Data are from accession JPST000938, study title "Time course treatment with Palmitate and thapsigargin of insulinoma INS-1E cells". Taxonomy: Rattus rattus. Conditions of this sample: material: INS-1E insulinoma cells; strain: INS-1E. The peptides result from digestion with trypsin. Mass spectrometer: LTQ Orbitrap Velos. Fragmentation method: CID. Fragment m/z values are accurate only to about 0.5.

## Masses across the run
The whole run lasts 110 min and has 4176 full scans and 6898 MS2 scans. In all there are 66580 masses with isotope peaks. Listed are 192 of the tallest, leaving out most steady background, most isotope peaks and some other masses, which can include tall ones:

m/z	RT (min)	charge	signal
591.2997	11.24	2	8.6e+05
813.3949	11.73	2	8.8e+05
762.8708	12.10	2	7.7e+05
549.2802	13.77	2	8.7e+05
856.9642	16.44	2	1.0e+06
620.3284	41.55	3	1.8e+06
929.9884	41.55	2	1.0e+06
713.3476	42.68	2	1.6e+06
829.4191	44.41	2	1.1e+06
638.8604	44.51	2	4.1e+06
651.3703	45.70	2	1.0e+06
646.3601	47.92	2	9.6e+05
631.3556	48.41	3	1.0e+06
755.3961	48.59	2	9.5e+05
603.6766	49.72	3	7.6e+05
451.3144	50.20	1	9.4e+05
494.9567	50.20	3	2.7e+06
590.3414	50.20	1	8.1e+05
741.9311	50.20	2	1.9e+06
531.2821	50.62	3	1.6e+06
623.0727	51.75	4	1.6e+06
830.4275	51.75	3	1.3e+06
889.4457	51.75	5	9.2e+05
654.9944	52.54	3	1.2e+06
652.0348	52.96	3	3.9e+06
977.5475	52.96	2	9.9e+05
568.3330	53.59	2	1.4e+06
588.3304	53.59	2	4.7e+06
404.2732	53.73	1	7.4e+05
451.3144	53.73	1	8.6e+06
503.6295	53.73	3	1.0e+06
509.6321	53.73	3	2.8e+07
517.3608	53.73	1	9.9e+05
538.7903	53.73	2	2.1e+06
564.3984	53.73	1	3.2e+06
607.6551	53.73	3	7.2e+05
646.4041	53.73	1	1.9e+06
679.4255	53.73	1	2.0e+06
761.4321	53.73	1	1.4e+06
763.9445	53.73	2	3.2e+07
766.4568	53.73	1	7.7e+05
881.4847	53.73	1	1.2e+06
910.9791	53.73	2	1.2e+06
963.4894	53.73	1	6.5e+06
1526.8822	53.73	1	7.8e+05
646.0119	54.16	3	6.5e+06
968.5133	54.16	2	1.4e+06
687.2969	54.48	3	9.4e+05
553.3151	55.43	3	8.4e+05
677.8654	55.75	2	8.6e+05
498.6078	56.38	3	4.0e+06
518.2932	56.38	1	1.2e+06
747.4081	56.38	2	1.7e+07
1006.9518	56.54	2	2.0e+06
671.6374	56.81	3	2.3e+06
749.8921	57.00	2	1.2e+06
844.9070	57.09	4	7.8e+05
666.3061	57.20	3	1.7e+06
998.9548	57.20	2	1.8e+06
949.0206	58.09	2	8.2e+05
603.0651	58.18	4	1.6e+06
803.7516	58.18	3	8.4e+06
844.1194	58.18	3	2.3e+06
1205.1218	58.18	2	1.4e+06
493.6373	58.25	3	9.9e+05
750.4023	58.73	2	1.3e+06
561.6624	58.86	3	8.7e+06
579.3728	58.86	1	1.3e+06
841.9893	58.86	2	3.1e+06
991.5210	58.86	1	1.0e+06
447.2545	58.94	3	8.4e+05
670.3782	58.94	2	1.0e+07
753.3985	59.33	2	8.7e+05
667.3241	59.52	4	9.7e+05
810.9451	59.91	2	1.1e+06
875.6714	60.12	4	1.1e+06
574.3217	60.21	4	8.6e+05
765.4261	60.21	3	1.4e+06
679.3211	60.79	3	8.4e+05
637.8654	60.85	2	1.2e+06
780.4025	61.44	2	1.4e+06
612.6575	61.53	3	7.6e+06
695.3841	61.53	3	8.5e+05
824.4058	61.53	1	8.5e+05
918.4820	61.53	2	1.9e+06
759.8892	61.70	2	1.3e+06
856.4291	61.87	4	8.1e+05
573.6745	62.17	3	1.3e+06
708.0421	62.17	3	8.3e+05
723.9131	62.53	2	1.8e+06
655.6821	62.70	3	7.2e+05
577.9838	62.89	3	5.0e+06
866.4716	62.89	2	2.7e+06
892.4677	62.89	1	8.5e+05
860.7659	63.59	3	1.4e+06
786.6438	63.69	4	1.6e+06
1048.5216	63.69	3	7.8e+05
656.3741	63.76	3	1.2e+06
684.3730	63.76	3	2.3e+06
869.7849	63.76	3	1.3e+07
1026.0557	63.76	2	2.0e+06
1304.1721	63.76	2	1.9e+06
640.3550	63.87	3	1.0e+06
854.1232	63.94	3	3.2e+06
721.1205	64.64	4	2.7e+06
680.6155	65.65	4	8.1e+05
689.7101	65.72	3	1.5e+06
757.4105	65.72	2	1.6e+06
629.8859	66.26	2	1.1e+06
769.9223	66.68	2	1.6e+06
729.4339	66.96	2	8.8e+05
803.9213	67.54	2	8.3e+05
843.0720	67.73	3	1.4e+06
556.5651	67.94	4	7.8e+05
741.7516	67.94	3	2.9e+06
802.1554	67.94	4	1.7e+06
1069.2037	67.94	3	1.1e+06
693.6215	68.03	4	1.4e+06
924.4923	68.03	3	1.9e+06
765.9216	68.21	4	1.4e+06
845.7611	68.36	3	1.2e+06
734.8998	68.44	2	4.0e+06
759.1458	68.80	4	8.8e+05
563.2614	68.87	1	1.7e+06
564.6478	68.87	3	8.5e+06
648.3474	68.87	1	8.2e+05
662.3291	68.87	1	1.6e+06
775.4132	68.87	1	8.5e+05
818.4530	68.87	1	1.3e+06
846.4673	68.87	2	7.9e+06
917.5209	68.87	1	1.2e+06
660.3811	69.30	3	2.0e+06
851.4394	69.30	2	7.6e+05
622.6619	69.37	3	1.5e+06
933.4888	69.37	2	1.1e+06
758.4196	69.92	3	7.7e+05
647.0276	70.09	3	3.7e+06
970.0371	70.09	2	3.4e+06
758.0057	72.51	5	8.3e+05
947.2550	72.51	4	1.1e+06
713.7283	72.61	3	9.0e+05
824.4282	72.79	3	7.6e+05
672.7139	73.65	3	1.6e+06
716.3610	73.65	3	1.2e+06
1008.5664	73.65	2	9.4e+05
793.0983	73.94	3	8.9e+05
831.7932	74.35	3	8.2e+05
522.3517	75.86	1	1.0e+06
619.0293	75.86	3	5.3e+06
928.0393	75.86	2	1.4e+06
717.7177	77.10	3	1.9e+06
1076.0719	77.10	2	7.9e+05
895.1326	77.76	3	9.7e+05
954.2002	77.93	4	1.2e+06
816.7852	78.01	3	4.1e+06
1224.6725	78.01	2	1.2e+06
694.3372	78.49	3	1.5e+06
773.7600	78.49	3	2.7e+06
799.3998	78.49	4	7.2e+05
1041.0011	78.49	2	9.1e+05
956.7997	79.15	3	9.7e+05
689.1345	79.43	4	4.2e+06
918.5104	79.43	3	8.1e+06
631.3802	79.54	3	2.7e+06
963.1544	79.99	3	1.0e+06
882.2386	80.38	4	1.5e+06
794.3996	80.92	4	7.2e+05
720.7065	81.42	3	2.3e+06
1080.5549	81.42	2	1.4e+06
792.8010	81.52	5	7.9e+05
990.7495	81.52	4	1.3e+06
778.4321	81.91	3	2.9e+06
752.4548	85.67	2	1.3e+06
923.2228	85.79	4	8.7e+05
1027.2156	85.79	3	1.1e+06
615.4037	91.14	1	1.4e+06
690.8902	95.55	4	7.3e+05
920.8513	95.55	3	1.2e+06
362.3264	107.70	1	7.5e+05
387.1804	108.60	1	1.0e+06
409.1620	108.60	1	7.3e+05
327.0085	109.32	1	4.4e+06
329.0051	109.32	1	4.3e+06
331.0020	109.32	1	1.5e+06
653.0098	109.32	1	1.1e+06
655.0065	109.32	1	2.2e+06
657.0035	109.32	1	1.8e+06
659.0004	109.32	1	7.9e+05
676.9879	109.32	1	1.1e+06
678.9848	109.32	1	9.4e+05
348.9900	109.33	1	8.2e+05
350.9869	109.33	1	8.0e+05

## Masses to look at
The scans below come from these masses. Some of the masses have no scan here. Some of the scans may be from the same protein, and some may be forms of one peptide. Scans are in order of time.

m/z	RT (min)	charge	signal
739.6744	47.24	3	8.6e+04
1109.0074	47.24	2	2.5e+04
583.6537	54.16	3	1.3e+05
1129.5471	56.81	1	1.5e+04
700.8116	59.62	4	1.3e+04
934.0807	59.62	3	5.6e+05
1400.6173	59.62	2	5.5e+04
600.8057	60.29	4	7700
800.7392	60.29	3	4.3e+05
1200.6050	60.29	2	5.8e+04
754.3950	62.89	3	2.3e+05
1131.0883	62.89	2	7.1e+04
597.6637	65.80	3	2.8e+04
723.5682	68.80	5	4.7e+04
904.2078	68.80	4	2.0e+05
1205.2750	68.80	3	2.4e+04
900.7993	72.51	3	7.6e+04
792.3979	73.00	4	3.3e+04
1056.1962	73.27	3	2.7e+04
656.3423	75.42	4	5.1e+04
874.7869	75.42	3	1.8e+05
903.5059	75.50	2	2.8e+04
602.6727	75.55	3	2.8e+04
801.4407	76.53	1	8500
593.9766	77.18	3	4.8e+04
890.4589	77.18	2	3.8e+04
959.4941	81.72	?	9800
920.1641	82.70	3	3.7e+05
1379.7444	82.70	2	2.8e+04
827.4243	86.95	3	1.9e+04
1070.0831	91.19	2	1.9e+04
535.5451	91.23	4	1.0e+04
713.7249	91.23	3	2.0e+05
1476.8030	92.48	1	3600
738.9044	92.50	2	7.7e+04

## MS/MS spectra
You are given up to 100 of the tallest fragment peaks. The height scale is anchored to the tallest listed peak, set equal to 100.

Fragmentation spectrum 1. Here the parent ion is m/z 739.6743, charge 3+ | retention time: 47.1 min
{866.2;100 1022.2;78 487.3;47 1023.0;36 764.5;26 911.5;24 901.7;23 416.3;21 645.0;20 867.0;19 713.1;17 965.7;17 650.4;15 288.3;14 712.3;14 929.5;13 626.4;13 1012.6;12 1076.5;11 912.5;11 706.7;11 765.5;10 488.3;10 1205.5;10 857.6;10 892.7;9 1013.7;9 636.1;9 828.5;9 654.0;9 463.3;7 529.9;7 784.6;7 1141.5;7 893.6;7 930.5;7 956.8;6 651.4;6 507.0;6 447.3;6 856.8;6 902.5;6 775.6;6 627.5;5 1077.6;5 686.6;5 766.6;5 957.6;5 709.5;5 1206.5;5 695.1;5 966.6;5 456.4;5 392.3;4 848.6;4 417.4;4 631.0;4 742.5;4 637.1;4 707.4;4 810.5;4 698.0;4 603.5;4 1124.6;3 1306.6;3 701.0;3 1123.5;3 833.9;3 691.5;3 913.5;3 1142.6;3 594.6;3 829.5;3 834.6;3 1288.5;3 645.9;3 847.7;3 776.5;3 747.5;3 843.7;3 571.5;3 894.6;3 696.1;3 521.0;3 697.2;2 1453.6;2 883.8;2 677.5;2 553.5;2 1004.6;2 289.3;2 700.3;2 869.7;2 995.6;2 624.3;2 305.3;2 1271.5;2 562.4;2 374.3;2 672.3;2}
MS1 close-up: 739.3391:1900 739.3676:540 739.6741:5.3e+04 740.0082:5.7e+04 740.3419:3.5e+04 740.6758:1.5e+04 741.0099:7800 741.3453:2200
Suggested sequence: (+304.21)-SAYDSTM(+15.99)ETM(+15.99)NYAQIR, high, 99%
Protein: ATP-citrate synthase (Acly, P16638, Rattus norvegicus)
Marked peaks: y2+ = 288.3, y3+ = 416.3, y4+ = 487.3, y5+ = 650.4, y6+ = 764.5, y7+ = 911.5, y8+ = 1012.6, y9+ = 1141.5, y9++ = 571.5, b1+ = 392.3, b2+ = 463.3, b3+ = 626.4, b5+ = 828.5, b6+ = 929.5, b7+ = 1076.5, b8+ = 1205.5, b9+ = 1306.6, b9++ = 654.0, b10+ = 1453.6, b12++ = 866.2, b13++ = 901.7, b14++ = 965.7, b15++ = 1022.2, y9-H2O+ = 1123.5, y9-NH3+ = 1124.6, b5-H2O+ = 810.5, b13-H2O++ = 892.7, y10++ or b9-H2O++ = 645.0, y3+ isotope = 417.4, y4+ isotope = 488.3, b3+ isotope = 627.5, y5+ isotope = 651.4, y6+ isotope = 765.5, b5+ isotope = 829.5, y7+ isotope = 912.5, b6+ isotope = 930.5, y8+ isotope = 1013.7, b7+ isotope = 1077.6, y9+ isotope = 1142.6, b8+ isotope = 1206.5

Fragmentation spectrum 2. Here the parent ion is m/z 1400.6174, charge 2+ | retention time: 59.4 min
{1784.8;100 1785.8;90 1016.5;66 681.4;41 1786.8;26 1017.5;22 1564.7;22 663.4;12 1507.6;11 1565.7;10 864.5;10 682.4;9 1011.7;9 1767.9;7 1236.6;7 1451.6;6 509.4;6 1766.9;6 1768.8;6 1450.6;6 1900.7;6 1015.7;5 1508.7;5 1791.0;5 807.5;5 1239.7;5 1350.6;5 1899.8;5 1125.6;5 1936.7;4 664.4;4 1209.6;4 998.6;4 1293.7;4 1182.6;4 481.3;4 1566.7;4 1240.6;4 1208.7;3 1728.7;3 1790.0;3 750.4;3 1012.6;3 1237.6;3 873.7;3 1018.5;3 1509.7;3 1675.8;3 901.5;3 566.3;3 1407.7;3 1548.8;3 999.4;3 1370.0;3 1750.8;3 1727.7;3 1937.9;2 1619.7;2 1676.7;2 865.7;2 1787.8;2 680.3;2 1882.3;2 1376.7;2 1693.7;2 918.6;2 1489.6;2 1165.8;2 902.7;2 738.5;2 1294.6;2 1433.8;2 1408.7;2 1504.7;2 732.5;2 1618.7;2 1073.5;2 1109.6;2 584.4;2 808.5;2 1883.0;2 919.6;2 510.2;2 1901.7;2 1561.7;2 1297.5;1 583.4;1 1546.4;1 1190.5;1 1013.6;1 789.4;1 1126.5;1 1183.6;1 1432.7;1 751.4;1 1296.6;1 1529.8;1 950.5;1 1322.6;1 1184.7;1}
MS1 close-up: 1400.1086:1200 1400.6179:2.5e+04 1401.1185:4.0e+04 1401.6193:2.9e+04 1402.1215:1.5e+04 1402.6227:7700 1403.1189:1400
Suggested sequence: (+304.21)-GFGDGYN(+0.98)GYGGGPGGGNFGGSPGYGGGR, high, 99%
Protein: Heterogeneous nuclear ribonucleoproteins A2/B1 (Hnrnpa2b1, A7VJC2, Rattus norvegicus)
Marked peaks: y8+ = 750.4, y9+ = 807.5, y10+ = 864.5, y11+ = 1011.7, y12+ = 1125.6, y13+ = 1182.6, y14+ = 1239.7, y18+ = 1507.6, y19+ = 1564.7, y20+ = 1727.7, y21+ = 1784.8, y22+ = 1899.8, b4+ = 681.4, b5+ = 738.5, b6+ = 901.5, b7+ = 1016.5, b8+ = 1073.5, b9+ = 1236.6, b10+ = 1293.7, b11+ = 1350.6, b12+ = 1407.7, b13+ = 1504.7, b14+ = 1561.7, b16+ = 1675.8, b17+ = 1790.0, y16-NH3+ = 1376.7, y21-H2O+ = 1766.9, b7-H2O+ = 998.6, a2+ = 481.3, a9+ = 1208.7, y7+ or b4-H2O+ = 663.4, b4+ isotope = 682.4, y8+ isotope = 751.4, y9+ isotope = 808.5, y10+ isotope = 865.7, b6+ isotope = 902.7, y11+ isotope = 1012.6, b7+ isotope = 1017.5, y12+ isotope = 1126.5, y13+ isotope = 1183.6, b9+ isotope = 1237.6, y14+ isotope = 1240.6, b10+ isotope = 1294.6, b12+ isotope = 1408.7, y18+ isotope = 1508.7, y19+ isotope = 1565.7, b16+ isotope = 1676.7, y21+ isotope = 1785.8, y22+ isotope = 1900.7

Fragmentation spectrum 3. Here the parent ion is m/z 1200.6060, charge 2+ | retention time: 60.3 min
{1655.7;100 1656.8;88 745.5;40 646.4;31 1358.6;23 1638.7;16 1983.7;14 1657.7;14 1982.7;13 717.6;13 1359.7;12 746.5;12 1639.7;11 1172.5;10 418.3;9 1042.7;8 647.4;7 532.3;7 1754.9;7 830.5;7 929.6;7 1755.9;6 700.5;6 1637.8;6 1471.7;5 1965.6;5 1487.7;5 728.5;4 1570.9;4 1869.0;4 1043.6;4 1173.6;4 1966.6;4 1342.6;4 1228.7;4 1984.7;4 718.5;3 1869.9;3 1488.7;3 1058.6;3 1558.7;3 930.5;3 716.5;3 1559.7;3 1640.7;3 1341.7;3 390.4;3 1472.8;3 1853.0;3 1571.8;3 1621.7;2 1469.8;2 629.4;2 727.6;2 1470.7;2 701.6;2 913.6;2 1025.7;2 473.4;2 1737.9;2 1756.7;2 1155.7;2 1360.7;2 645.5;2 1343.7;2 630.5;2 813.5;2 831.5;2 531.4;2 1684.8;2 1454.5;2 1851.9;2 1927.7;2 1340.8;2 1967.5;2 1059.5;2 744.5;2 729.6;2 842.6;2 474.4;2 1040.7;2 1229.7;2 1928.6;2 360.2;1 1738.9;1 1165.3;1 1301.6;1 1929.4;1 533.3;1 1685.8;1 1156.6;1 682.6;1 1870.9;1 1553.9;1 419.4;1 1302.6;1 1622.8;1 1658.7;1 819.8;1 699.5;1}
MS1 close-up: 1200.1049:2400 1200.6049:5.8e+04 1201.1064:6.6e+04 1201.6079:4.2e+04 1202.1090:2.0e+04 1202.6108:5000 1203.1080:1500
Suggested sequence: (+304.21)-INNVPAEGENEVNNELANR, high, 99%
Protein: Fam49b protein (Cyrib, B2GUZ9, Rattus norvegicus)
Marked peaks: y3+ = 360.2, y4+ = 473.4, y6+ = 716.5, y7+ = 830.5, y8+ = 929.6, y9+ = 1058.6, y10+ = 1172.5, y12+ = 1358.6, y13+ = 1487.7, y14+ = 1558.7, y15+ = 1655.7, y16+ = 1754.9, y17+ = 1869.0, b1+ = 418.3, b2+ = 532.3, b3+ = 646.4, b4+ = 745.5, b5+ = 842.6, b6+ = 913.6, b7+ = 1042.7, b9+ = 1228.7, b11+ = 1471.7, b12+ = 1570.9, b13+ = 1684.8, y12-NH3+ = 1341.7, y13-H2O+ = 1469.8, y15-H2O+ = 1637.8, y15-NH3+ = 1638.7, y16-NH3+ = 1737.9, b3-NH3+ = 629.4, b4-H2O+ = 727.6, b4-NH3+ = 728.5, b7-NH3+ = 1025.7, a1+ = 390.4, a4+ = 717.6, b1+ isotope = 419.4, b2+ isotope = 533.3, b3+ isotope = 647.4, b4-NH3+ isotope = 729.6, b4+ isotope = 746.5, y7+ isotope = 831.5, y8+ isotope = 930.5, b7+ isotope = 1043.6, y9+ isotope = 1059.5, y10+ isotope = 1173.6, b9+ isotope = 1229.7, y12+ isotope = 1359.7, b11+ isotope = 1472.8, y13+ isotope = 1488.7, y14+ isotope = 1559.7, b12+ isotope = 1571.8, y15-NH3+ isotope = 1639.7, y15+ isotope = 1656.8, b13+ isotope = 1685.8, y16-NH3+ isotope = 1738.9, y16+ isotope = 1755.9, y17+ isotope = 1869.9

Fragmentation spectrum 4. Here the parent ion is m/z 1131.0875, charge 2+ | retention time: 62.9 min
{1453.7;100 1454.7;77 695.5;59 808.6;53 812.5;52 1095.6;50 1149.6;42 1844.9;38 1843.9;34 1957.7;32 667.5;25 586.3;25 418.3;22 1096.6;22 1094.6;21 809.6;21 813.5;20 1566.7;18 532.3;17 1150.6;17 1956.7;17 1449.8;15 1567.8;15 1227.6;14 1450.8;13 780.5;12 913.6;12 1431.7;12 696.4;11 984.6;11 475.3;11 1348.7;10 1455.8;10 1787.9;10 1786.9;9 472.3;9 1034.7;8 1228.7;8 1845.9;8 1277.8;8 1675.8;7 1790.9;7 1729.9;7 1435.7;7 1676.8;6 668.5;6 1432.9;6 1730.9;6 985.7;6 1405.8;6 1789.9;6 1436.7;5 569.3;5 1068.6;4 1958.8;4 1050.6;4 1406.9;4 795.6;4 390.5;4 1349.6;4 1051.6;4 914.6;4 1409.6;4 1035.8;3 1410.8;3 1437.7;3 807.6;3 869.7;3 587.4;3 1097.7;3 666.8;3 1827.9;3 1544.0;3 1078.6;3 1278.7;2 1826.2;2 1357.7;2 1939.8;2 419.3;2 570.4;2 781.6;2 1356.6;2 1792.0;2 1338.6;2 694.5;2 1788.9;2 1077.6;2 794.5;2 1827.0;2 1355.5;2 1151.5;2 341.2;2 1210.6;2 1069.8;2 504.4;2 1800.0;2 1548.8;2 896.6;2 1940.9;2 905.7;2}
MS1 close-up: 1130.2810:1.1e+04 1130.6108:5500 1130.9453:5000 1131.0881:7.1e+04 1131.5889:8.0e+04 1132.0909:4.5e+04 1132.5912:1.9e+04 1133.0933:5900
Suggested sequence: (+304.21)-LGGYLPEDQATPENPTVR, high, 99%
Protein: DnaJ heat shock protein family (Hsp40) member C13 (Dnajc13, A0A8I6AFJ7, Rattus norvegicus)
Marked peaks: y4+ = 472.3, y5+ = 586.3, y7+ = 812.5, y8+ = 913.6, y9+ = 984.6, y11+ = 1227.6, y12+ = 1356.6, y13+ = 1453.7, y14+ = 1566.7, y15+ = 1729.9, y16+ = 1786.9, y17+ = 1843.9, b1+ = 418.3, b2+ = 475.3, b3+ = 532.3, b4+ = 695.5, b5+ = 808.6, b7+ = 1034.7, b8+ = 1149.6, b9+ = 1277.8, b10+ = 1348.7, b11+ = 1449.8, b13+ = 1675.8, b14+ = 1789.9, y5-NH3+ = 569.3, y10-H2O+ = 1094.6, y11-NH3+ = 1210.6, y12-H2O+ = 1338.6, y13-H2O+ = 1435.7, y14-H2O+ = 1548.8, b11-H2O+ = 1431.7, a1+ = 390.5, a3+ = 504.4, a4+ = 667.5, a5+ = 780.5, b1+ isotope = 419.3, y5-NH3+ isotope = 570.4, y5+ isotope = 587.4, b4+ isotope = 696.4, b5+ isotope = 809.6, y7+ isotope = 813.5, y8+ isotope = 914.6, y9+ isotope = 985.7, b7+ isotope = 1035.8, b8+ isotope = 1150.6, y11+ isotope = 1228.7, b9+ isotope = 1278.7, b10+ isotope = 1349.6, b11+ isotope = 1450.8, y13+ isotope = 1454.7, y14+ isotope = 1567.8, b13+ isotope = 1676.8, y15+ isotope = 1730.9, y16+ isotope = 1787.9, b14+ isotope = 1790.9, y17+ isotope = 1844.9

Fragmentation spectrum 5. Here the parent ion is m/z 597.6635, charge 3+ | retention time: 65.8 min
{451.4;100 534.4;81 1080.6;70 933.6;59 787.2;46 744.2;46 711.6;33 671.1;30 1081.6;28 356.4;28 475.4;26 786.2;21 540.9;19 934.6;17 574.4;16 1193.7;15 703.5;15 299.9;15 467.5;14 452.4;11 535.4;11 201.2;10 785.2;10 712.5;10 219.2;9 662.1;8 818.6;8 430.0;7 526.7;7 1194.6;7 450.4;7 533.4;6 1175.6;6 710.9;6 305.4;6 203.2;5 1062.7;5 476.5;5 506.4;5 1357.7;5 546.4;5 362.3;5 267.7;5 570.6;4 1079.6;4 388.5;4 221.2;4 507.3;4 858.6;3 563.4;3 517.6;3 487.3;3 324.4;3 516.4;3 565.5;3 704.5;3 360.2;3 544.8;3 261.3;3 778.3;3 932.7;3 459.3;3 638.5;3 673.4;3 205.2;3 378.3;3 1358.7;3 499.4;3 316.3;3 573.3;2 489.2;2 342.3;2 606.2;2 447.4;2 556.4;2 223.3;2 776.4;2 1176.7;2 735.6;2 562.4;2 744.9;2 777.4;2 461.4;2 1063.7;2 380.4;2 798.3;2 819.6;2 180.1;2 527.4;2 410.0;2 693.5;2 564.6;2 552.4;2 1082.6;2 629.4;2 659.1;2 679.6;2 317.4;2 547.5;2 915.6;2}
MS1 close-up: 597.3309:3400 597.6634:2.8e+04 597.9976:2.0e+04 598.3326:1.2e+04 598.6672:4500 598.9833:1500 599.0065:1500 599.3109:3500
Suggested sequence: (+304.21)-GLVEDDFLM(+15.99)K(+304.21), high, 99%
Protein: SET binding factor 1 (Sbf1, M0RAP5, Rattus norvegicus)
Marked peaks: y1+ = 451.4, y2++ = 299.9, y3+ = 711.6, y3++ = 356.4, y4+ = 858.6, y5++ = 487.3, y6++ = 544.8, b1+ = 362.3, b2+ = 475.4, b3+ = 574.4, b4+ = 703.5, b5+ = 818.6, b6+ = 933.6, b6++ = 467.5, b7+ = 1080.6, b7++ = 540.9, b8+ = 1193.7, b9++ = 671.1, b3-H2O+ = 556.4, b8-H2O+ = 1175.6, a2+ = 447.4, a3+ = 546.4, y1+ isotope = 452.4, b2+ isotope = 476.5, b4+ isotope = 704.5, y3+ isotope = 712.5, b5+ isotope = 819.6, b6+ isotope = 934.6, b7+ isotope = 1081.6, b8-H2O+ isotope = 1176.7, b8+ isotope = 1194.6

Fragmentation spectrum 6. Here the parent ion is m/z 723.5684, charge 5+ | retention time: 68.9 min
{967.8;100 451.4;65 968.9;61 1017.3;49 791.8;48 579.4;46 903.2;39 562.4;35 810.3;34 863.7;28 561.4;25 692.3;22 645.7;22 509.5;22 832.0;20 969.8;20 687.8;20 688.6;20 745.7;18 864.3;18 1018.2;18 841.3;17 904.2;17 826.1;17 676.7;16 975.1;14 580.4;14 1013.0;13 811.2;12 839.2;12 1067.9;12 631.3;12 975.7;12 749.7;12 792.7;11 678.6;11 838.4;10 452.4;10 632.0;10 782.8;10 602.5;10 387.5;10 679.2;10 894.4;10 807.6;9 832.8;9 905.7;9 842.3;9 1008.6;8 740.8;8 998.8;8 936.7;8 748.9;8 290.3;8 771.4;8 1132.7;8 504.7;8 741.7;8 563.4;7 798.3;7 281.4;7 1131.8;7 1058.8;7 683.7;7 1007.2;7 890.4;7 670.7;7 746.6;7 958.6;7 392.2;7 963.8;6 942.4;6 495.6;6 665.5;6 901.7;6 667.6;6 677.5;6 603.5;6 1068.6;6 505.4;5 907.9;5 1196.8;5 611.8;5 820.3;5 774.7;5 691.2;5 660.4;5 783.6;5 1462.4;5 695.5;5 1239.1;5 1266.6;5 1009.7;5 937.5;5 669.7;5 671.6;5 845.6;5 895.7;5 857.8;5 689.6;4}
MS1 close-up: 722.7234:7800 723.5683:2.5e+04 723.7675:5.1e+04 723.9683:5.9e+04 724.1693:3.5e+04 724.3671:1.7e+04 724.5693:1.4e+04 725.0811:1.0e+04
Suggested sequence: (+304.21)-SPQRPFPM(+15.99)IDEGEEVTEETLNSDIQK(+304.21), high, 99%
Protein: DNA repair protein SWI5 homolog (Swi5, A0A8L2QIG3, Rattus norvegicus)
Marked peaks: y1+ = 451.4, y2+ = 579.4, y2++ = 290.3, y3+ = 692.3, y4+ = 807.6, y5+ = 894.4, y6+ = 1008.6, y10++ = 740.8, y11++ = 791.8, y13++ = 905.7, y15++ = 998.8, b1+ = 392.2, b4++ = 387.5, b6++ = 509.5, b8++ = 631.3, b9++ = 687.8, b10++ = 745.7, b11++ = 810.3, b12++ = 838.4, b13++ = 903.2, b14++ = 967.8, b16++ = 1067.9, b18++ = 1196.8, y2-NH3+ = 562.4, y7++ or y2-H2O+ = 561.4, b15++ or b6+ = 1017.3, y1+ isotope = 452.4, y2-NH3+ isotope = 563.4, y2+ isotope = 580.4, y6+ isotope = 1009.7

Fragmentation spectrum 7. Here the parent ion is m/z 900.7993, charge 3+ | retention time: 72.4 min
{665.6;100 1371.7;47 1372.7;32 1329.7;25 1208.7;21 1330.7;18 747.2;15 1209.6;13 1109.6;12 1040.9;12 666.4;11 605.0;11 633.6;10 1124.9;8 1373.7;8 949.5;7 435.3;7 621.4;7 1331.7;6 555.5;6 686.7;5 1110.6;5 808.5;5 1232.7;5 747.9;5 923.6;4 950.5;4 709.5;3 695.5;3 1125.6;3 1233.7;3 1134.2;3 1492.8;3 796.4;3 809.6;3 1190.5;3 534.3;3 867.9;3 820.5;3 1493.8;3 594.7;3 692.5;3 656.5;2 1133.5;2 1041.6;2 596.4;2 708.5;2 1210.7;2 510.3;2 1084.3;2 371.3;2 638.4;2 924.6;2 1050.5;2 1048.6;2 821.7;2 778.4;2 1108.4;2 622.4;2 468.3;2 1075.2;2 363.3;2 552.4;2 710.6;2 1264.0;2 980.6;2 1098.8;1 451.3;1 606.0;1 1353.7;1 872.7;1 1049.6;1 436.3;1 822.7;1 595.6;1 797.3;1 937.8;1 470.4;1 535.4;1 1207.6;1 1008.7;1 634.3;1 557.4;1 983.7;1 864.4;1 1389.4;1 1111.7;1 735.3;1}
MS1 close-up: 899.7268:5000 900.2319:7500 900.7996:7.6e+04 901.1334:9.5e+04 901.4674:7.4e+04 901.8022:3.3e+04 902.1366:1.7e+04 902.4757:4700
Suggested sequence: (+304.21)-YQVLDGEVYPPSVEQASVLM(+15.99)R, high, 99%
Protein: Prostaglandin G/H synthase 1 (Ptgs1, Q63921, Rattus norvegicus)
Marked peaks: y3+ = 435.3, y4+ = 534.3, y5+ = 621.4, y6+ = 692.5, y7+ = 820.5, y8+ = 949.5, y11+ = 1232.7, y12+ = 1329.7, y12++ = 665.6, y13+ = 1492.8, y13++ = 747.2, y14++ = 796.4, b2+ = 596.4, b3+ = 695.5, b4+ = 808.5, b5+ = 923.6, b7+ = 1109.6, b8+ = 1208.7, b8++ = 605.0, b9+ = 1371.7, b16++ = 1040.9, y12-H2O++ = 656.5, b18-H2O++ = 1124.9, y3+ isotope = 436.3, y4+ isotope = 535.4, y5+ isotope = 622.4, b4+ isotope = 809.6, y7+ isotope = 821.7, b5+ isotope = 924.6, y8+ isotope = 950.5, b7+ isotope = 1110.6, b8+ isotope = 1209.6, y11+ isotope = 1233.7, y12+ isotope = 1330.7, b9+ isotope = 1372.7, y13+ isotope = 1493.8

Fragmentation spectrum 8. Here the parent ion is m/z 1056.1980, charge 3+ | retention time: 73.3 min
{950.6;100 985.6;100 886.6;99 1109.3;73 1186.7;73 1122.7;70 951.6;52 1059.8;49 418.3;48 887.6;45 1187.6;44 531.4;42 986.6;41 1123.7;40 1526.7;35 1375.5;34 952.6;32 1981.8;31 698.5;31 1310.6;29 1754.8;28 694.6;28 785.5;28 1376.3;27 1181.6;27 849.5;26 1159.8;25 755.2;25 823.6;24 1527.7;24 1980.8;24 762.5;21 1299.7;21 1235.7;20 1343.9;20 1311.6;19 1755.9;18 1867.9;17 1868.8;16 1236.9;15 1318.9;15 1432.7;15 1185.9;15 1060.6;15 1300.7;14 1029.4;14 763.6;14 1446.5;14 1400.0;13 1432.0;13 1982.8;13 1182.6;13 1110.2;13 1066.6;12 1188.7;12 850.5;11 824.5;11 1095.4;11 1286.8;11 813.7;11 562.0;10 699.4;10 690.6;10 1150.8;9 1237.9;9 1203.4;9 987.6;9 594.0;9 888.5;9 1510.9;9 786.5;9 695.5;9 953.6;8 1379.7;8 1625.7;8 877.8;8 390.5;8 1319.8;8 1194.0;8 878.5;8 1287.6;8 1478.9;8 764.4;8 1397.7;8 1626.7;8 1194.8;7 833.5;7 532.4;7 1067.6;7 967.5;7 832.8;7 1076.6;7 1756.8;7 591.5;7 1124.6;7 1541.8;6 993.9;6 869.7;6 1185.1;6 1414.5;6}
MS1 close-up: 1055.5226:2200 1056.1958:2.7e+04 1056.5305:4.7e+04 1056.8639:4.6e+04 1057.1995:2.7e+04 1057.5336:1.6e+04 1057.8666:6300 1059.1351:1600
Suggested sequence: (+304.21)-ILYEENDESEVEIIHVTSPM(+15.99)LETR, high, 99%
Protein: dipeptidyl-peptidase IV (Dpp8, A6J5D8, Rattus norvegicus)
Marked peaks: y6+ = 762.5, y7+ = 849.5, y8+ = 950.6, y10+ = 1186.7, y10++ = 594.0, y11+ = 1299.7, y13+ = 1541.8, y17++ = 993.9, y22++ = 1318.9, y23++ = 1375.5, b1+ = 418.3, b2+ = 531.4, b3+ = 694.6, b4+ = 823.6, b6+ = 1066.6, b7+ = 1181.6, b7++ = 591.5, b8+ = 1310.6, b9+ = 1397.7, b10+ = 1526.7, b11+ = 1625.7, b12+ = 1754.8, b12++ = 877.8, b13+ = 1867.9, b15++ = 1059.8, b16++ = 1109.3, b17++ = 1159.8, b18++ = 1203.4, b22++ = 1446.5, b9-H2O+ = 1379.7, b17-H2O++ = 1150.8, b2+ isotope = 532.4, b3+ isotope = 695.5, b4+ isotope = 824.5, y7+ isotope = 850.5, y8+ isotope = 951.6, b6+ isotope = 1067.6, b7+ isotope = 1182.6, y10+ isotope = 1187.6, y11+ isotope = 1300.7, b8+ isotope = 1311.6, b10+ isotope = 1527.7, b11+ isotope = 1626.7, b12+ isotope = 1755.9, b13+ isotope = 1868.8

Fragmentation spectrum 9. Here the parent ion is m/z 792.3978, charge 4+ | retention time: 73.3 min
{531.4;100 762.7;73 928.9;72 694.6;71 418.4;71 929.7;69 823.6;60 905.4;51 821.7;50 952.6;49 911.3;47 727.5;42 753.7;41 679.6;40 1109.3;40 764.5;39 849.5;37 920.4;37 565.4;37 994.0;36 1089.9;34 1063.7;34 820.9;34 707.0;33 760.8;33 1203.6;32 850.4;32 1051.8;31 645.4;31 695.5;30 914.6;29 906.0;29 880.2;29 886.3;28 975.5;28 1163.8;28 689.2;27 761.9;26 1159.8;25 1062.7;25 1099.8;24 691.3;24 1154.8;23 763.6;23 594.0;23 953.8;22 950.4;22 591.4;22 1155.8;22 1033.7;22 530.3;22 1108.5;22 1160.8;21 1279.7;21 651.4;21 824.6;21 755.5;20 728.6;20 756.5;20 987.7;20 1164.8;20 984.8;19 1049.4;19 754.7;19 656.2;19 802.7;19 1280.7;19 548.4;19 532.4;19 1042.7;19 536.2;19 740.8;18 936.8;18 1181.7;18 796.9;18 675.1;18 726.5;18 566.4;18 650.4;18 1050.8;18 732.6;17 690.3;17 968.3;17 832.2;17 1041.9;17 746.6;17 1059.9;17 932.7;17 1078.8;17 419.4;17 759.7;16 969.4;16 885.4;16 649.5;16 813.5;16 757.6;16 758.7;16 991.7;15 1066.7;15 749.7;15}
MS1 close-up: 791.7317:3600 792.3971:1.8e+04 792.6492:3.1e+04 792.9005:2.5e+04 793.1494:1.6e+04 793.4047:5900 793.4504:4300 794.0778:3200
Same neutral mass as scan 8, at another charge and at about the same time. Shared peaks include that scan's b3+, b4+, b6+, b7+, b15++, b16++, b17++ and y7+.
Suggested sequence: (+304.21)-ILYEENDESEVEIIHVTSPM(+15.99)LETR, high, 99%
Protein: dipeptidyl-peptidase IV (Dpp8, A6J5D8, Rattus norvegicus)
Marked peaks: y7+ = 849.5, y12++ = 707.0, y14++ = 820.9, y16++ = 928.9, b1+ = 418.4, b2+ = 531.4, b3+ = 694.6, b4+ = 823.6, b5+ = 952.6, b6+ = 1066.7, b7+ = 1181.7, b15++ = 1059.9, b16++ = 1109.3, b17++ = 1159.8, b1+ isotope = 419.4, b2+ isotope = 532.4, b3+ isotope = 695.5, b4+ isotope = 824.6, b5+ isotope = 953.8

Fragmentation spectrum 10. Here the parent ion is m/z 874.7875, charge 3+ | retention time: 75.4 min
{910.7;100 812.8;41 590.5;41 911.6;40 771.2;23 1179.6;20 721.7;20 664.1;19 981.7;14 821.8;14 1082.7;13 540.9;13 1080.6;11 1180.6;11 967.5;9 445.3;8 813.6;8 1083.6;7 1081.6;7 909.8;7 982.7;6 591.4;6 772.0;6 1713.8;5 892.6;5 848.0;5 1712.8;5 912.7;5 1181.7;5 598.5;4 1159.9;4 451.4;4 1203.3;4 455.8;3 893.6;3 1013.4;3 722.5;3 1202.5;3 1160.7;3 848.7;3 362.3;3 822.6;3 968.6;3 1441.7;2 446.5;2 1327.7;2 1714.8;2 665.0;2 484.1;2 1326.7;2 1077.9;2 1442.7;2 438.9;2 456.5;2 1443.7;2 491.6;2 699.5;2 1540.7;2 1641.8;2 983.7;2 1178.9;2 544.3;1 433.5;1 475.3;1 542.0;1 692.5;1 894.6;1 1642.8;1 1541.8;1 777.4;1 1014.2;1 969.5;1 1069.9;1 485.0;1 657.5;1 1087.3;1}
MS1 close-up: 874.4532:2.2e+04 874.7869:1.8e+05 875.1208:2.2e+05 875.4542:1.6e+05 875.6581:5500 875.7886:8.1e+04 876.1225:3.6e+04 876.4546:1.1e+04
Suggested sequence: (+304.21)-GADC(+57.02)C(+57.02)VLVFDVTAPNTFK(+304.21), high, 99%
Protein: Ras-related protein Rab-7a (Rab7a, P09527, Rattus norvegicus)
Marked peaks: y1+ = 451.4, y2+ = 598.5, y3+ = 699.5, y5+ = 910.7, y5++ = 455.8, y6+ = 981.7, y7+ = 1082.7, b1+ = 362.3, b6+ = 967.5, b7+ = 1080.6, b7++ = 540.9, b8+ = 1179.6, b8++ = 590.5, b9+ = 1326.7, b9++ = 664.1, b10+ = 1441.7, b10++ = 721.7, b11++ = 771.2, b12+ = 1641.8, b12++ = 821.8, b13+ = 1712.8, y5-H2O+ = 892.6, b12-H2O++ = 812.8, b13-H2O++ = 848.0, y5+ isotope = 911.6, b6+ isotope = 968.6, y6+ isotope = 982.7, b7+ isotope = 1081.6, y7+ isotope = 1083.6, b8+ isotope = 1180.6, b10+ isotope = 1442.7, b12+ isotope = 1642.8, b13+ isotope = 1713.8

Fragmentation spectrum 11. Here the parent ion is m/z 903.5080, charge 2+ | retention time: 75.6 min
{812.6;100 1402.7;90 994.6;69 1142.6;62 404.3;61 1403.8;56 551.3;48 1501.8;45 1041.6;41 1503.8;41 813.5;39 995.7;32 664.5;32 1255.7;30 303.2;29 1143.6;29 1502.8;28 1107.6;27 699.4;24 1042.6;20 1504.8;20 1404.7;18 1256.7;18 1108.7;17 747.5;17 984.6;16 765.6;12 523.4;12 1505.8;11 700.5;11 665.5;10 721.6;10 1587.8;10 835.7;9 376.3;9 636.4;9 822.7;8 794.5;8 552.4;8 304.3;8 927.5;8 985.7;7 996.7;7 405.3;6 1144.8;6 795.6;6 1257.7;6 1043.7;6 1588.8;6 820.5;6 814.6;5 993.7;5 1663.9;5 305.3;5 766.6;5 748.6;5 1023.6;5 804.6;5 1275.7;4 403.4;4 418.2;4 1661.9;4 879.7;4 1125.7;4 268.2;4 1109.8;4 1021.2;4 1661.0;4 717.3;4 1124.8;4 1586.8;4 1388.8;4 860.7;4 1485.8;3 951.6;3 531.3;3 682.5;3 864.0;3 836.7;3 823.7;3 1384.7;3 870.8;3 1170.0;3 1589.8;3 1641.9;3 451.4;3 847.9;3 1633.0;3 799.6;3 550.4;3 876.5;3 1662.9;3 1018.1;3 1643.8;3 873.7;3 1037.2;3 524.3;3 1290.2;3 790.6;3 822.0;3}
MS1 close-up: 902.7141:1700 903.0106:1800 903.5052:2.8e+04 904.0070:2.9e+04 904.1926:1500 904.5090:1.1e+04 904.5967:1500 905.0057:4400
Suggested sequence: (+304.21)-VFLTGGDLPALDGAR, high, 99%
Protein: Gamma-aminobutyric acid type B receptor subunit 1 (Gabbr1, Q9Z0U4, Rattus norvegicus)
Marked peaks: y3+ = 303.2, y4+ = 418.2, y5+ = 531.3, y7+ = 699.4, y8+ = 812.6, y9+ = 927.5, y10+ = 984.6, y11+ = 1041.6, y12+ = 1142.6, y13+ = 1255.7, y14+ = 1402.7, b1+ = 404.3, b2+ = 551.3, b3+ = 664.5, b4+ = 765.6, b5+ = 822.7, b7+ = 994.6, b8+ = 1107.6, b10+ = 1275.7, b11+ = 1388.8, b12+ = 1503.8, y7-NH3+ = 682.5, y11-H2O+ = 1023.6, y14-H2O+ = 1384.7, b4-H2O+ = 747.5, b5-H2O+ = 804.6, b12-H2O+ = 1485.8, a1+ = 376.3, a2+ = 523.4, a3+ = 636.4, a5+ or y8-H2O+ = 794.5, b1+ isotope = 405.3, b2+ isotope = 552.4, b3+ isotope = 665.5, y7+ isotope = 700.5, b4-H2O+ isotope = 748.6, b4+ isotope = 766.6, y8+ isotope = 813.5, b5+ isotope = 823.7, y10+ isotope = 985.7, b7+ isotope = 995.7, y11+ isotope = 1042.6, b8+ isotope = 1108.7, y12+ isotope = 1143.6, y13+ isotope = 1256.7, y14+ isotope = 1403.8, b12+ isotope = 1504.8

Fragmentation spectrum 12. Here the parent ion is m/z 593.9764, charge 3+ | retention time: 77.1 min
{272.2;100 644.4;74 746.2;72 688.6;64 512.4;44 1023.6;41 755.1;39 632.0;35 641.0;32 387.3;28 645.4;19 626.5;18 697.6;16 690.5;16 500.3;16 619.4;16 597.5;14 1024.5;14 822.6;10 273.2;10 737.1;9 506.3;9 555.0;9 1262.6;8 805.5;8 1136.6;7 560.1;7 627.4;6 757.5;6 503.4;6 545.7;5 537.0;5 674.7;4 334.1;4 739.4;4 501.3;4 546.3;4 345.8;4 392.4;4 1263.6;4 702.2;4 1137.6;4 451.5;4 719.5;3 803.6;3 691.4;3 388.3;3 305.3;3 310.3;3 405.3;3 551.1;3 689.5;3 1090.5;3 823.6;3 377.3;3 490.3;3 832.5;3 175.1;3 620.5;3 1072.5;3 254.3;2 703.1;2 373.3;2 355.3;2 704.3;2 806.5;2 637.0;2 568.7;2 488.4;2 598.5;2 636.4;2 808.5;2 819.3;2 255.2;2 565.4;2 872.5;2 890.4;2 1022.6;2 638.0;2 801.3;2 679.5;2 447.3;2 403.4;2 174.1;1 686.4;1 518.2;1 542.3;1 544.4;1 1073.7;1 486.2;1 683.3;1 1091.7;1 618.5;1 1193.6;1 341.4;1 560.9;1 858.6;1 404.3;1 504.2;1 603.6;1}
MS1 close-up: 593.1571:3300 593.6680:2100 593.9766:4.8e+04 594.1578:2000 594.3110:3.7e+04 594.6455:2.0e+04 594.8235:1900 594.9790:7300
Suggested sequence: (+304.21)-SNLADW(+31.99)LGSLDPR, fairly high, 90%
Protein: NAD(+) hydrolase SARM1 (Sarm1, D3ZUM2, Rattus norvegicus)
Marked peaks: y1+ = 175.1, y2+ = 272.2, y3+ = 387.3, y4+ = 500.3, y6+ = 644.4, y7+ = 757.5, y9+ = 1090.5, y9++ = 545.7, b1+ = 392.4, b2+ = 506.3, b3+ = 619.4, b4+ = 690.5, b5+ = 805.5, b6+ = 1023.6, b6++ = 512.4, b7+ = 1136.6, b8++ = 597.5, b9++ = 641.0, b10++ = 697.6, b11++ = 755.1, y7-H2O+ = 739.4, y9-H2O+ = 1072.5, b9-H2O+ = 1262.6, b9-H2O++ = 632.0, b10-H2O++ = 688.6, b11-H2O++ = 746.2, y3+ isotope = 388.3, y4+ isotope = 501.3, b3+ isotope = 620.5, y6+ isotope = 645.4, b4+ isotope = 691.4, b5+ isotope = 806.5, b6+ isotope = 1024.5, y9-H2O+ isotope = 1073.7, y9+ isotope = 1091.7, b7+ isotope = 1137.6

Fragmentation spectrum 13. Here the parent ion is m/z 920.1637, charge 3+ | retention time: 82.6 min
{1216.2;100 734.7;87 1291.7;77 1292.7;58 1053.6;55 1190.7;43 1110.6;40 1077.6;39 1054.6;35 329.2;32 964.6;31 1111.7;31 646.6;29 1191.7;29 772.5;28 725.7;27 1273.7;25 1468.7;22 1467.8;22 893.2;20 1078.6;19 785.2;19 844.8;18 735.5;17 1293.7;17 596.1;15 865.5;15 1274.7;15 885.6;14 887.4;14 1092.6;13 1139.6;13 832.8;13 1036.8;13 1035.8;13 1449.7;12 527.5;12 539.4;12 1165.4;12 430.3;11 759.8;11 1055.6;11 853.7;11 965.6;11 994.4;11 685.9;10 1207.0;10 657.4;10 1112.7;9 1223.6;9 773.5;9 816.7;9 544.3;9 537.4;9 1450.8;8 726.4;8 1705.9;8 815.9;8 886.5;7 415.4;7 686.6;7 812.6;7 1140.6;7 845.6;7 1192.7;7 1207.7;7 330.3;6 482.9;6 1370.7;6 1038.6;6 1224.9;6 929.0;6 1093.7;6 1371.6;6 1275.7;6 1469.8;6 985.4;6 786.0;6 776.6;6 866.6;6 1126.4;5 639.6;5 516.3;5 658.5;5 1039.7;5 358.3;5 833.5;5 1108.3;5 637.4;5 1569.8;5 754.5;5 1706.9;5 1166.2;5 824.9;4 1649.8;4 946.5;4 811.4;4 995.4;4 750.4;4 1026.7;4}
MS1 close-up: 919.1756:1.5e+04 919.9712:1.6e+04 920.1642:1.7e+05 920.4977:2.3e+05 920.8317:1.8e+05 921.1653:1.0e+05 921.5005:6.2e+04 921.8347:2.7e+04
Suggested sequence: (+304.21)-AM(+15.99)NLDVLLTPM(+15.99)LGPALDLNTPGR, high, 99%
Protein: Fatty-acid amide hydrolase 1 (Faah, P97612, Rattus norvegicus)
Marked peaks: y3+ = 329.2, y4+ = 430.3, y5+ = 544.3, y6+ = 657.4, y7+ = 772.5, y8+ = 885.6, y10+ = 1053.6, y10++ = 527.5, y11+ = 1110.6, y12+ = 1223.6, y13+ = 1370.7, y13++ = 685.9, y14+ = 1467.8, y14++ = 734.7, y15++ = 785.2, b3+ = 637.4, b4+ = 750.4, b5+ = 865.5, b6+ = 964.6, b7+ = 1077.6, b7++ = 539.4, b8+ = 1190.7, b9+ = 1291.7, b9++ = 646.6, b12++ = 824.9, b13+ = 1705.9, b13++ = 853.7, b16++ = 994.4, b18++ = 1108.3, b19++ = 1165.4, y11-H2O+ = 1092.6, b6-H2O+ = 946.5, b9-H2O+ = 1273.7, b14-H2O++ = 893.2, y6+ isotope = 658.5, y7+ isotope = 773.5, b5+ isotope = 866.6, y8+ isotope = 886.5, b6+ isotope = 965.6, y10+ isotope = 1054.6, b7+ isotope = 1078.6, y11-H2O+ isotope = 1093.7, y11+ isotope = 1111.7, b8+ isotope = 1191.7, y13+ isotope = 1371.6, y14+ isotope = 1468.7, b13+ isotope = 1706.9

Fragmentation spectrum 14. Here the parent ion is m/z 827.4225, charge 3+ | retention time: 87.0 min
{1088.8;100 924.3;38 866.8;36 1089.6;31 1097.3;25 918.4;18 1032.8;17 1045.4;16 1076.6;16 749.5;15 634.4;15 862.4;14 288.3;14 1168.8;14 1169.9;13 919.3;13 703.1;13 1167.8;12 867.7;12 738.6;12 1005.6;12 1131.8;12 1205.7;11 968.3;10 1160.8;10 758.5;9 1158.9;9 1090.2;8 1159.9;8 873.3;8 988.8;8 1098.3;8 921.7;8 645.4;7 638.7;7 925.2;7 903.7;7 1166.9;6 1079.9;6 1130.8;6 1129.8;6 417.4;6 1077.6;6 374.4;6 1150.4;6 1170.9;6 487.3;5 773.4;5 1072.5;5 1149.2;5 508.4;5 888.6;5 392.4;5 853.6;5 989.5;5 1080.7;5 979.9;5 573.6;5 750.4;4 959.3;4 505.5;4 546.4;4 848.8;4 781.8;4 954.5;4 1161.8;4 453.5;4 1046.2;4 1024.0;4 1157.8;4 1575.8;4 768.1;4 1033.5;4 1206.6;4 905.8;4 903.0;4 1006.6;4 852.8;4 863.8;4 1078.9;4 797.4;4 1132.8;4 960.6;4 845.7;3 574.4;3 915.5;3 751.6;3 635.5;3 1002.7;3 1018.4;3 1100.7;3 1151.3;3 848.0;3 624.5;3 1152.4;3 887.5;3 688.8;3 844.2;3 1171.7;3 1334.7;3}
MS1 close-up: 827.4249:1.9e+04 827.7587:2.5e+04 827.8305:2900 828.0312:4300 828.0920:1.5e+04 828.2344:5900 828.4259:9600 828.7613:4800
Suggested sequence: (+304.21)-SIEDRIQEEASC(+57.02)LVEELR, high, 99%
Protein: Cytochrome P450 2C55 (Cyp2c55, P33273, Rattus norvegicus)
Marked peaks: y2+ = 288.3, y3+ = 417.4, y4+ = 546.4, y5+ = 645.4, y6+ = 758.5, y8+ = 1005.6, y9+ = 1076.6, y10+ = 1205.7, y11+ = 1334.7, y13+ = 1575.8, y14++ = 866.8, y15++ = 924.3, y16++ = 988.8, y17++ = 1045.4, b1+ = 392.4, b2+ = 505.5, b3+ = 634.4, b4+ = 749.5, b9++ = 703.1, b10++ = 738.6, b12++ = 862.4, b14++ = 968.3, b15++ = 1032.8, b16++ = 1097.3, b2-H2O+ = 487.3, b5-NH3+ = 888.6, b13++ or y7+ = 918.4, b3+ isotope = 635.5, b4+ isotope = 750.4, y8+ isotope = 1006.6, y9+ isotope = 1077.6, y10+ isotope = 1206.6

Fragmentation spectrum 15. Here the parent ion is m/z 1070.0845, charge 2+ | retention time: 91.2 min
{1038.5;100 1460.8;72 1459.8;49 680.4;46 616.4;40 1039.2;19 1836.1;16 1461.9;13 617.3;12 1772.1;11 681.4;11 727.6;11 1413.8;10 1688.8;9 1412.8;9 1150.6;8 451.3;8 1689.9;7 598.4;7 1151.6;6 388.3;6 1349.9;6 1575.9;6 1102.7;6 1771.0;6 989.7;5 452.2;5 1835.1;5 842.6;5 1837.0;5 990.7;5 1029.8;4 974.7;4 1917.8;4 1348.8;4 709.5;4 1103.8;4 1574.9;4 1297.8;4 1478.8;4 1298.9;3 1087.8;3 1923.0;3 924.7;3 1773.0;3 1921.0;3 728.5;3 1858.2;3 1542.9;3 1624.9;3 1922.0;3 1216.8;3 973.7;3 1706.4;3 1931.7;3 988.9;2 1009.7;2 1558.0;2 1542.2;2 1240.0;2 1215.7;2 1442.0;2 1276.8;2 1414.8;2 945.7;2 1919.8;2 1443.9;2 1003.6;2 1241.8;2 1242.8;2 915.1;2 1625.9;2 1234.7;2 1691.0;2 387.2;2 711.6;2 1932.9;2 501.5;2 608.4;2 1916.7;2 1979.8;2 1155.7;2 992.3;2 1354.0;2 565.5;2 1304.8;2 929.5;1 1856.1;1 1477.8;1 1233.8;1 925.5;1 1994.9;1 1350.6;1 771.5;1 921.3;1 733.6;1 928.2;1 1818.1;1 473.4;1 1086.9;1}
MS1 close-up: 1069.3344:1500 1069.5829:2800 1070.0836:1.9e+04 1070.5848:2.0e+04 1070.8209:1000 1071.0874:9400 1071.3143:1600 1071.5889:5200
Suggested sequence: (+304.21)-M(+15.99)LDPFLLFDEFK(+304.21), high, 99%
Protein: Pirin (Pir, Q5M827, Rattus norvegicus)
Marked peaks: y1+ = 451.3, y2+ = 598.4, y3+ = 727.6, y4+ = 842.6, y5+ = 989.7, y6+ = 1102.7, y7+ = 1215.7, y9+ = 1459.8, y10+ = 1574.9, b3+ = 680.4, b5+ = 924.7, b7+ = 1150.6, b8+ = 1297.8, b9+ = 1412.8, b11+ = 1688.8, y3-H2O+ = 709.5, y10-NH3+ = 1558.0, b3+ isotope = 681.4, y3+ isotope = 728.5, y6+ isotope = 1103.8, b7+ isotope = 1151.6, b8+ isotope = 1298.9, b11+ isotope = 1689.9

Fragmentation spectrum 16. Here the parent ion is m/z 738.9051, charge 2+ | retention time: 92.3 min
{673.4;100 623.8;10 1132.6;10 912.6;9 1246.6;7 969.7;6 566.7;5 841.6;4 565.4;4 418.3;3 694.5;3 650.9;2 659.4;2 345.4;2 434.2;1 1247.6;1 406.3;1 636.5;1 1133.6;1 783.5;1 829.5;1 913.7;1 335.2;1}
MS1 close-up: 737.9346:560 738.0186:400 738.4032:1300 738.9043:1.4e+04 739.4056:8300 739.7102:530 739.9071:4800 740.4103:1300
Suggested sequence: (+304.21)-LFEFAGYNVL, high, 99%
Protein: Arginine--tRNA ligase, cytoplasmic (Rars1, P40329, Rattus norvegicus)
Marked peaks: y3+ = 345.4, b1+ = 418.3, b3+ = 694.5, b4+ = 841.6, b6+ = 969.7, b7+ = 1132.6, b8+ = 1246.6, y8+ or b5+ = 912.6, b7+ isotope = 1133.6, b8+ isotope = 1247.6

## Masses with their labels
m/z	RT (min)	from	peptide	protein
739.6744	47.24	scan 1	(+304.21)-SAYDSTM(+15.99)ETM(+15.99)NYAQIR	Acly
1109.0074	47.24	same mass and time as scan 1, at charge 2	(+304.21)-SAYDSTM(+15.99)ETM(+15.99)NYAQIR	Acly
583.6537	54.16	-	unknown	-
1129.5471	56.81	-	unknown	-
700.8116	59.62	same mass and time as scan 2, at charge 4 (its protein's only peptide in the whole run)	(+304.21)-GFGDGYN(+0.98)GYGGGPGGGNFGGSPGYGGGR	Hnrnpa2b1 (rests on one peptide)
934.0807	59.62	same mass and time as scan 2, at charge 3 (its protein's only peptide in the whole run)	(+304.21)-GFGDGYN(+0.98)GYGGGPGGGNFGGSPGYGGGR	Hnrnpa2b1 (rests on one peptide)
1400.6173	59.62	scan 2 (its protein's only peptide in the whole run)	(+304.21)-GFGDGYN(+0.98)GYGGGPGGGNFGGSPGYGGGR	Hnrnpa2b1 (rests on one peptide)
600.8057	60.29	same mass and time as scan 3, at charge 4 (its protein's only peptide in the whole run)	(+304.21)-INNVPAEGENEVNNELANR	Cyrib (rests on one peptide)
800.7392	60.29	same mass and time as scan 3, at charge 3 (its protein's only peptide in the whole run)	(+304.21)-INNVPAEGENEVNNELANR	Cyrib (rests on one peptide)
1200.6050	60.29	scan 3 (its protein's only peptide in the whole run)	(+304.21)-INNVPAEGENEVNNELANR	Cyrib (rests on one peptide)
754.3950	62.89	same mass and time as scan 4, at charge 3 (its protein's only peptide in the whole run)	(+304.21)-LGGYLPEDQATPENPTVR	Dnajc13 (rests on one peptide)
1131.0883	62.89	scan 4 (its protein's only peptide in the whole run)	(+304.21)-LGGYLPEDQATPENPTVR	Dnajc13 (rests on one peptide)
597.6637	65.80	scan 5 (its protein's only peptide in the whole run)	(+304.21)-GLVEDDFLM(+15.99)K(+304.21)	Sbf1 (rests on one peptide)
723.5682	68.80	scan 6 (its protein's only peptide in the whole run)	(+304.21)-SPQRPFPM(+15.99)IDEGEEVTEETLNSDIQK(+304.21)	Swi5 (rests on one peptide)
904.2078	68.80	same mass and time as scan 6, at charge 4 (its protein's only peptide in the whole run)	(+304.21)-SPQRPFPM(+15.99)IDEGEEVTEETLNSDIQK(+304.21)	Swi5 (rests on one peptide)
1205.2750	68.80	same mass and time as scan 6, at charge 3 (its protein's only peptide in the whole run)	(+304.21)-SPQRPFPM(+15.99)IDEGEEVTEETLNSDIQK(+304.21)	Swi5 (rests on one peptide)
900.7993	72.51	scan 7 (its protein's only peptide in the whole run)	(+304.21)-YQVLDGEVYPPSVEQASVLM(+15.99)R	Ptgs1 (rests on one peptide)
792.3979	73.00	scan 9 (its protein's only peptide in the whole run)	(+304.21)-ILYEENDESEVEIIHVTSPM(+15.99)LETR	Dpp8 (rests on one peptide)
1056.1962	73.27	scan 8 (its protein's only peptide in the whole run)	(+304.21)-ILYEENDESEVEIIHVTSPM(+15.99)LETR	Dpp8 (rests on one peptide)
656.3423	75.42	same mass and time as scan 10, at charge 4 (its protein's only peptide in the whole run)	(+304.21)-GADC(+57.02)C(+57.02)VLVFDVTAPNTFK(+304.21)	Rab7a (rests on one peptide)
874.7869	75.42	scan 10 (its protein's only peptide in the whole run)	(+304.21)-GADC(+57.02)C(+57.02)VLVFDVTAPNTFK(+304.21)	Rab7a (rests on one peptide)
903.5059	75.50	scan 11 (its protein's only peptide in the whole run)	(+304.21)-VFLTGGDLPALDGAR	Gabbr1 (rests on one peptide)
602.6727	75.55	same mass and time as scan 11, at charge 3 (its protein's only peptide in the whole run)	(+304.21)-VFLTGGDLPALDGAR	Gabbr1 (rests on one peptide)
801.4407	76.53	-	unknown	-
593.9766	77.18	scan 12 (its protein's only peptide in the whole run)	(+304.21)-SNLADW(+31.99)LGSLDPR	Sarm1 (rests on one peptide)
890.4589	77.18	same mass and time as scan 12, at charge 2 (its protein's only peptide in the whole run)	(+304.21)-SNLADW(+31.99)LGSLDPR	Sarm1 (rests on one peptide)
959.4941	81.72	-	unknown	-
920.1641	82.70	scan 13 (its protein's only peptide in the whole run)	(+304.21)-AM(+15.99)NLDVLLTPM(+15.99)LGPALDLNTPGR	Faah (rests on one peptide)
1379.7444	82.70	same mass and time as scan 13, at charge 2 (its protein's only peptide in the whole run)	(+304.21)-AM(+15.99)NLDVLLTPM(+15.99)LGPALDLNTPGR	Faah (rests on one peptide)
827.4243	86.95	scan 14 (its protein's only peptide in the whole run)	(+304.21)-SIEDRIQEEASC(+57.02)LVEELR	Cyp2c55 (rests on one peptide)
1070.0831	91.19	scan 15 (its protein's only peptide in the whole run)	(+304.21)-M(+15.99)LDPFLLFDEFK(+304.21)	Pir (rests on one peptide)
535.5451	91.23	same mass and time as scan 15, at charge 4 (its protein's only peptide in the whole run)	(+304.21)-M(+15.99)LDPFLLFDEFK(+304.21)	Pir (rests on one peptide)
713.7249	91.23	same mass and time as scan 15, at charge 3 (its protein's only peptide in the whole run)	(+304.21)-M(+15.99)LDPFLLFDEFK(+304.21)	Pir (rests on one peptide)
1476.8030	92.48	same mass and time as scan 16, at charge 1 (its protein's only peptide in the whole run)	(+304.21)-LFEFAGYNVL	Rars1 (rests on one peptide)
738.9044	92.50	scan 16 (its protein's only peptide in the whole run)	(+304.21)-LFEFAGYNVL	Rars1 (rests on one peptide)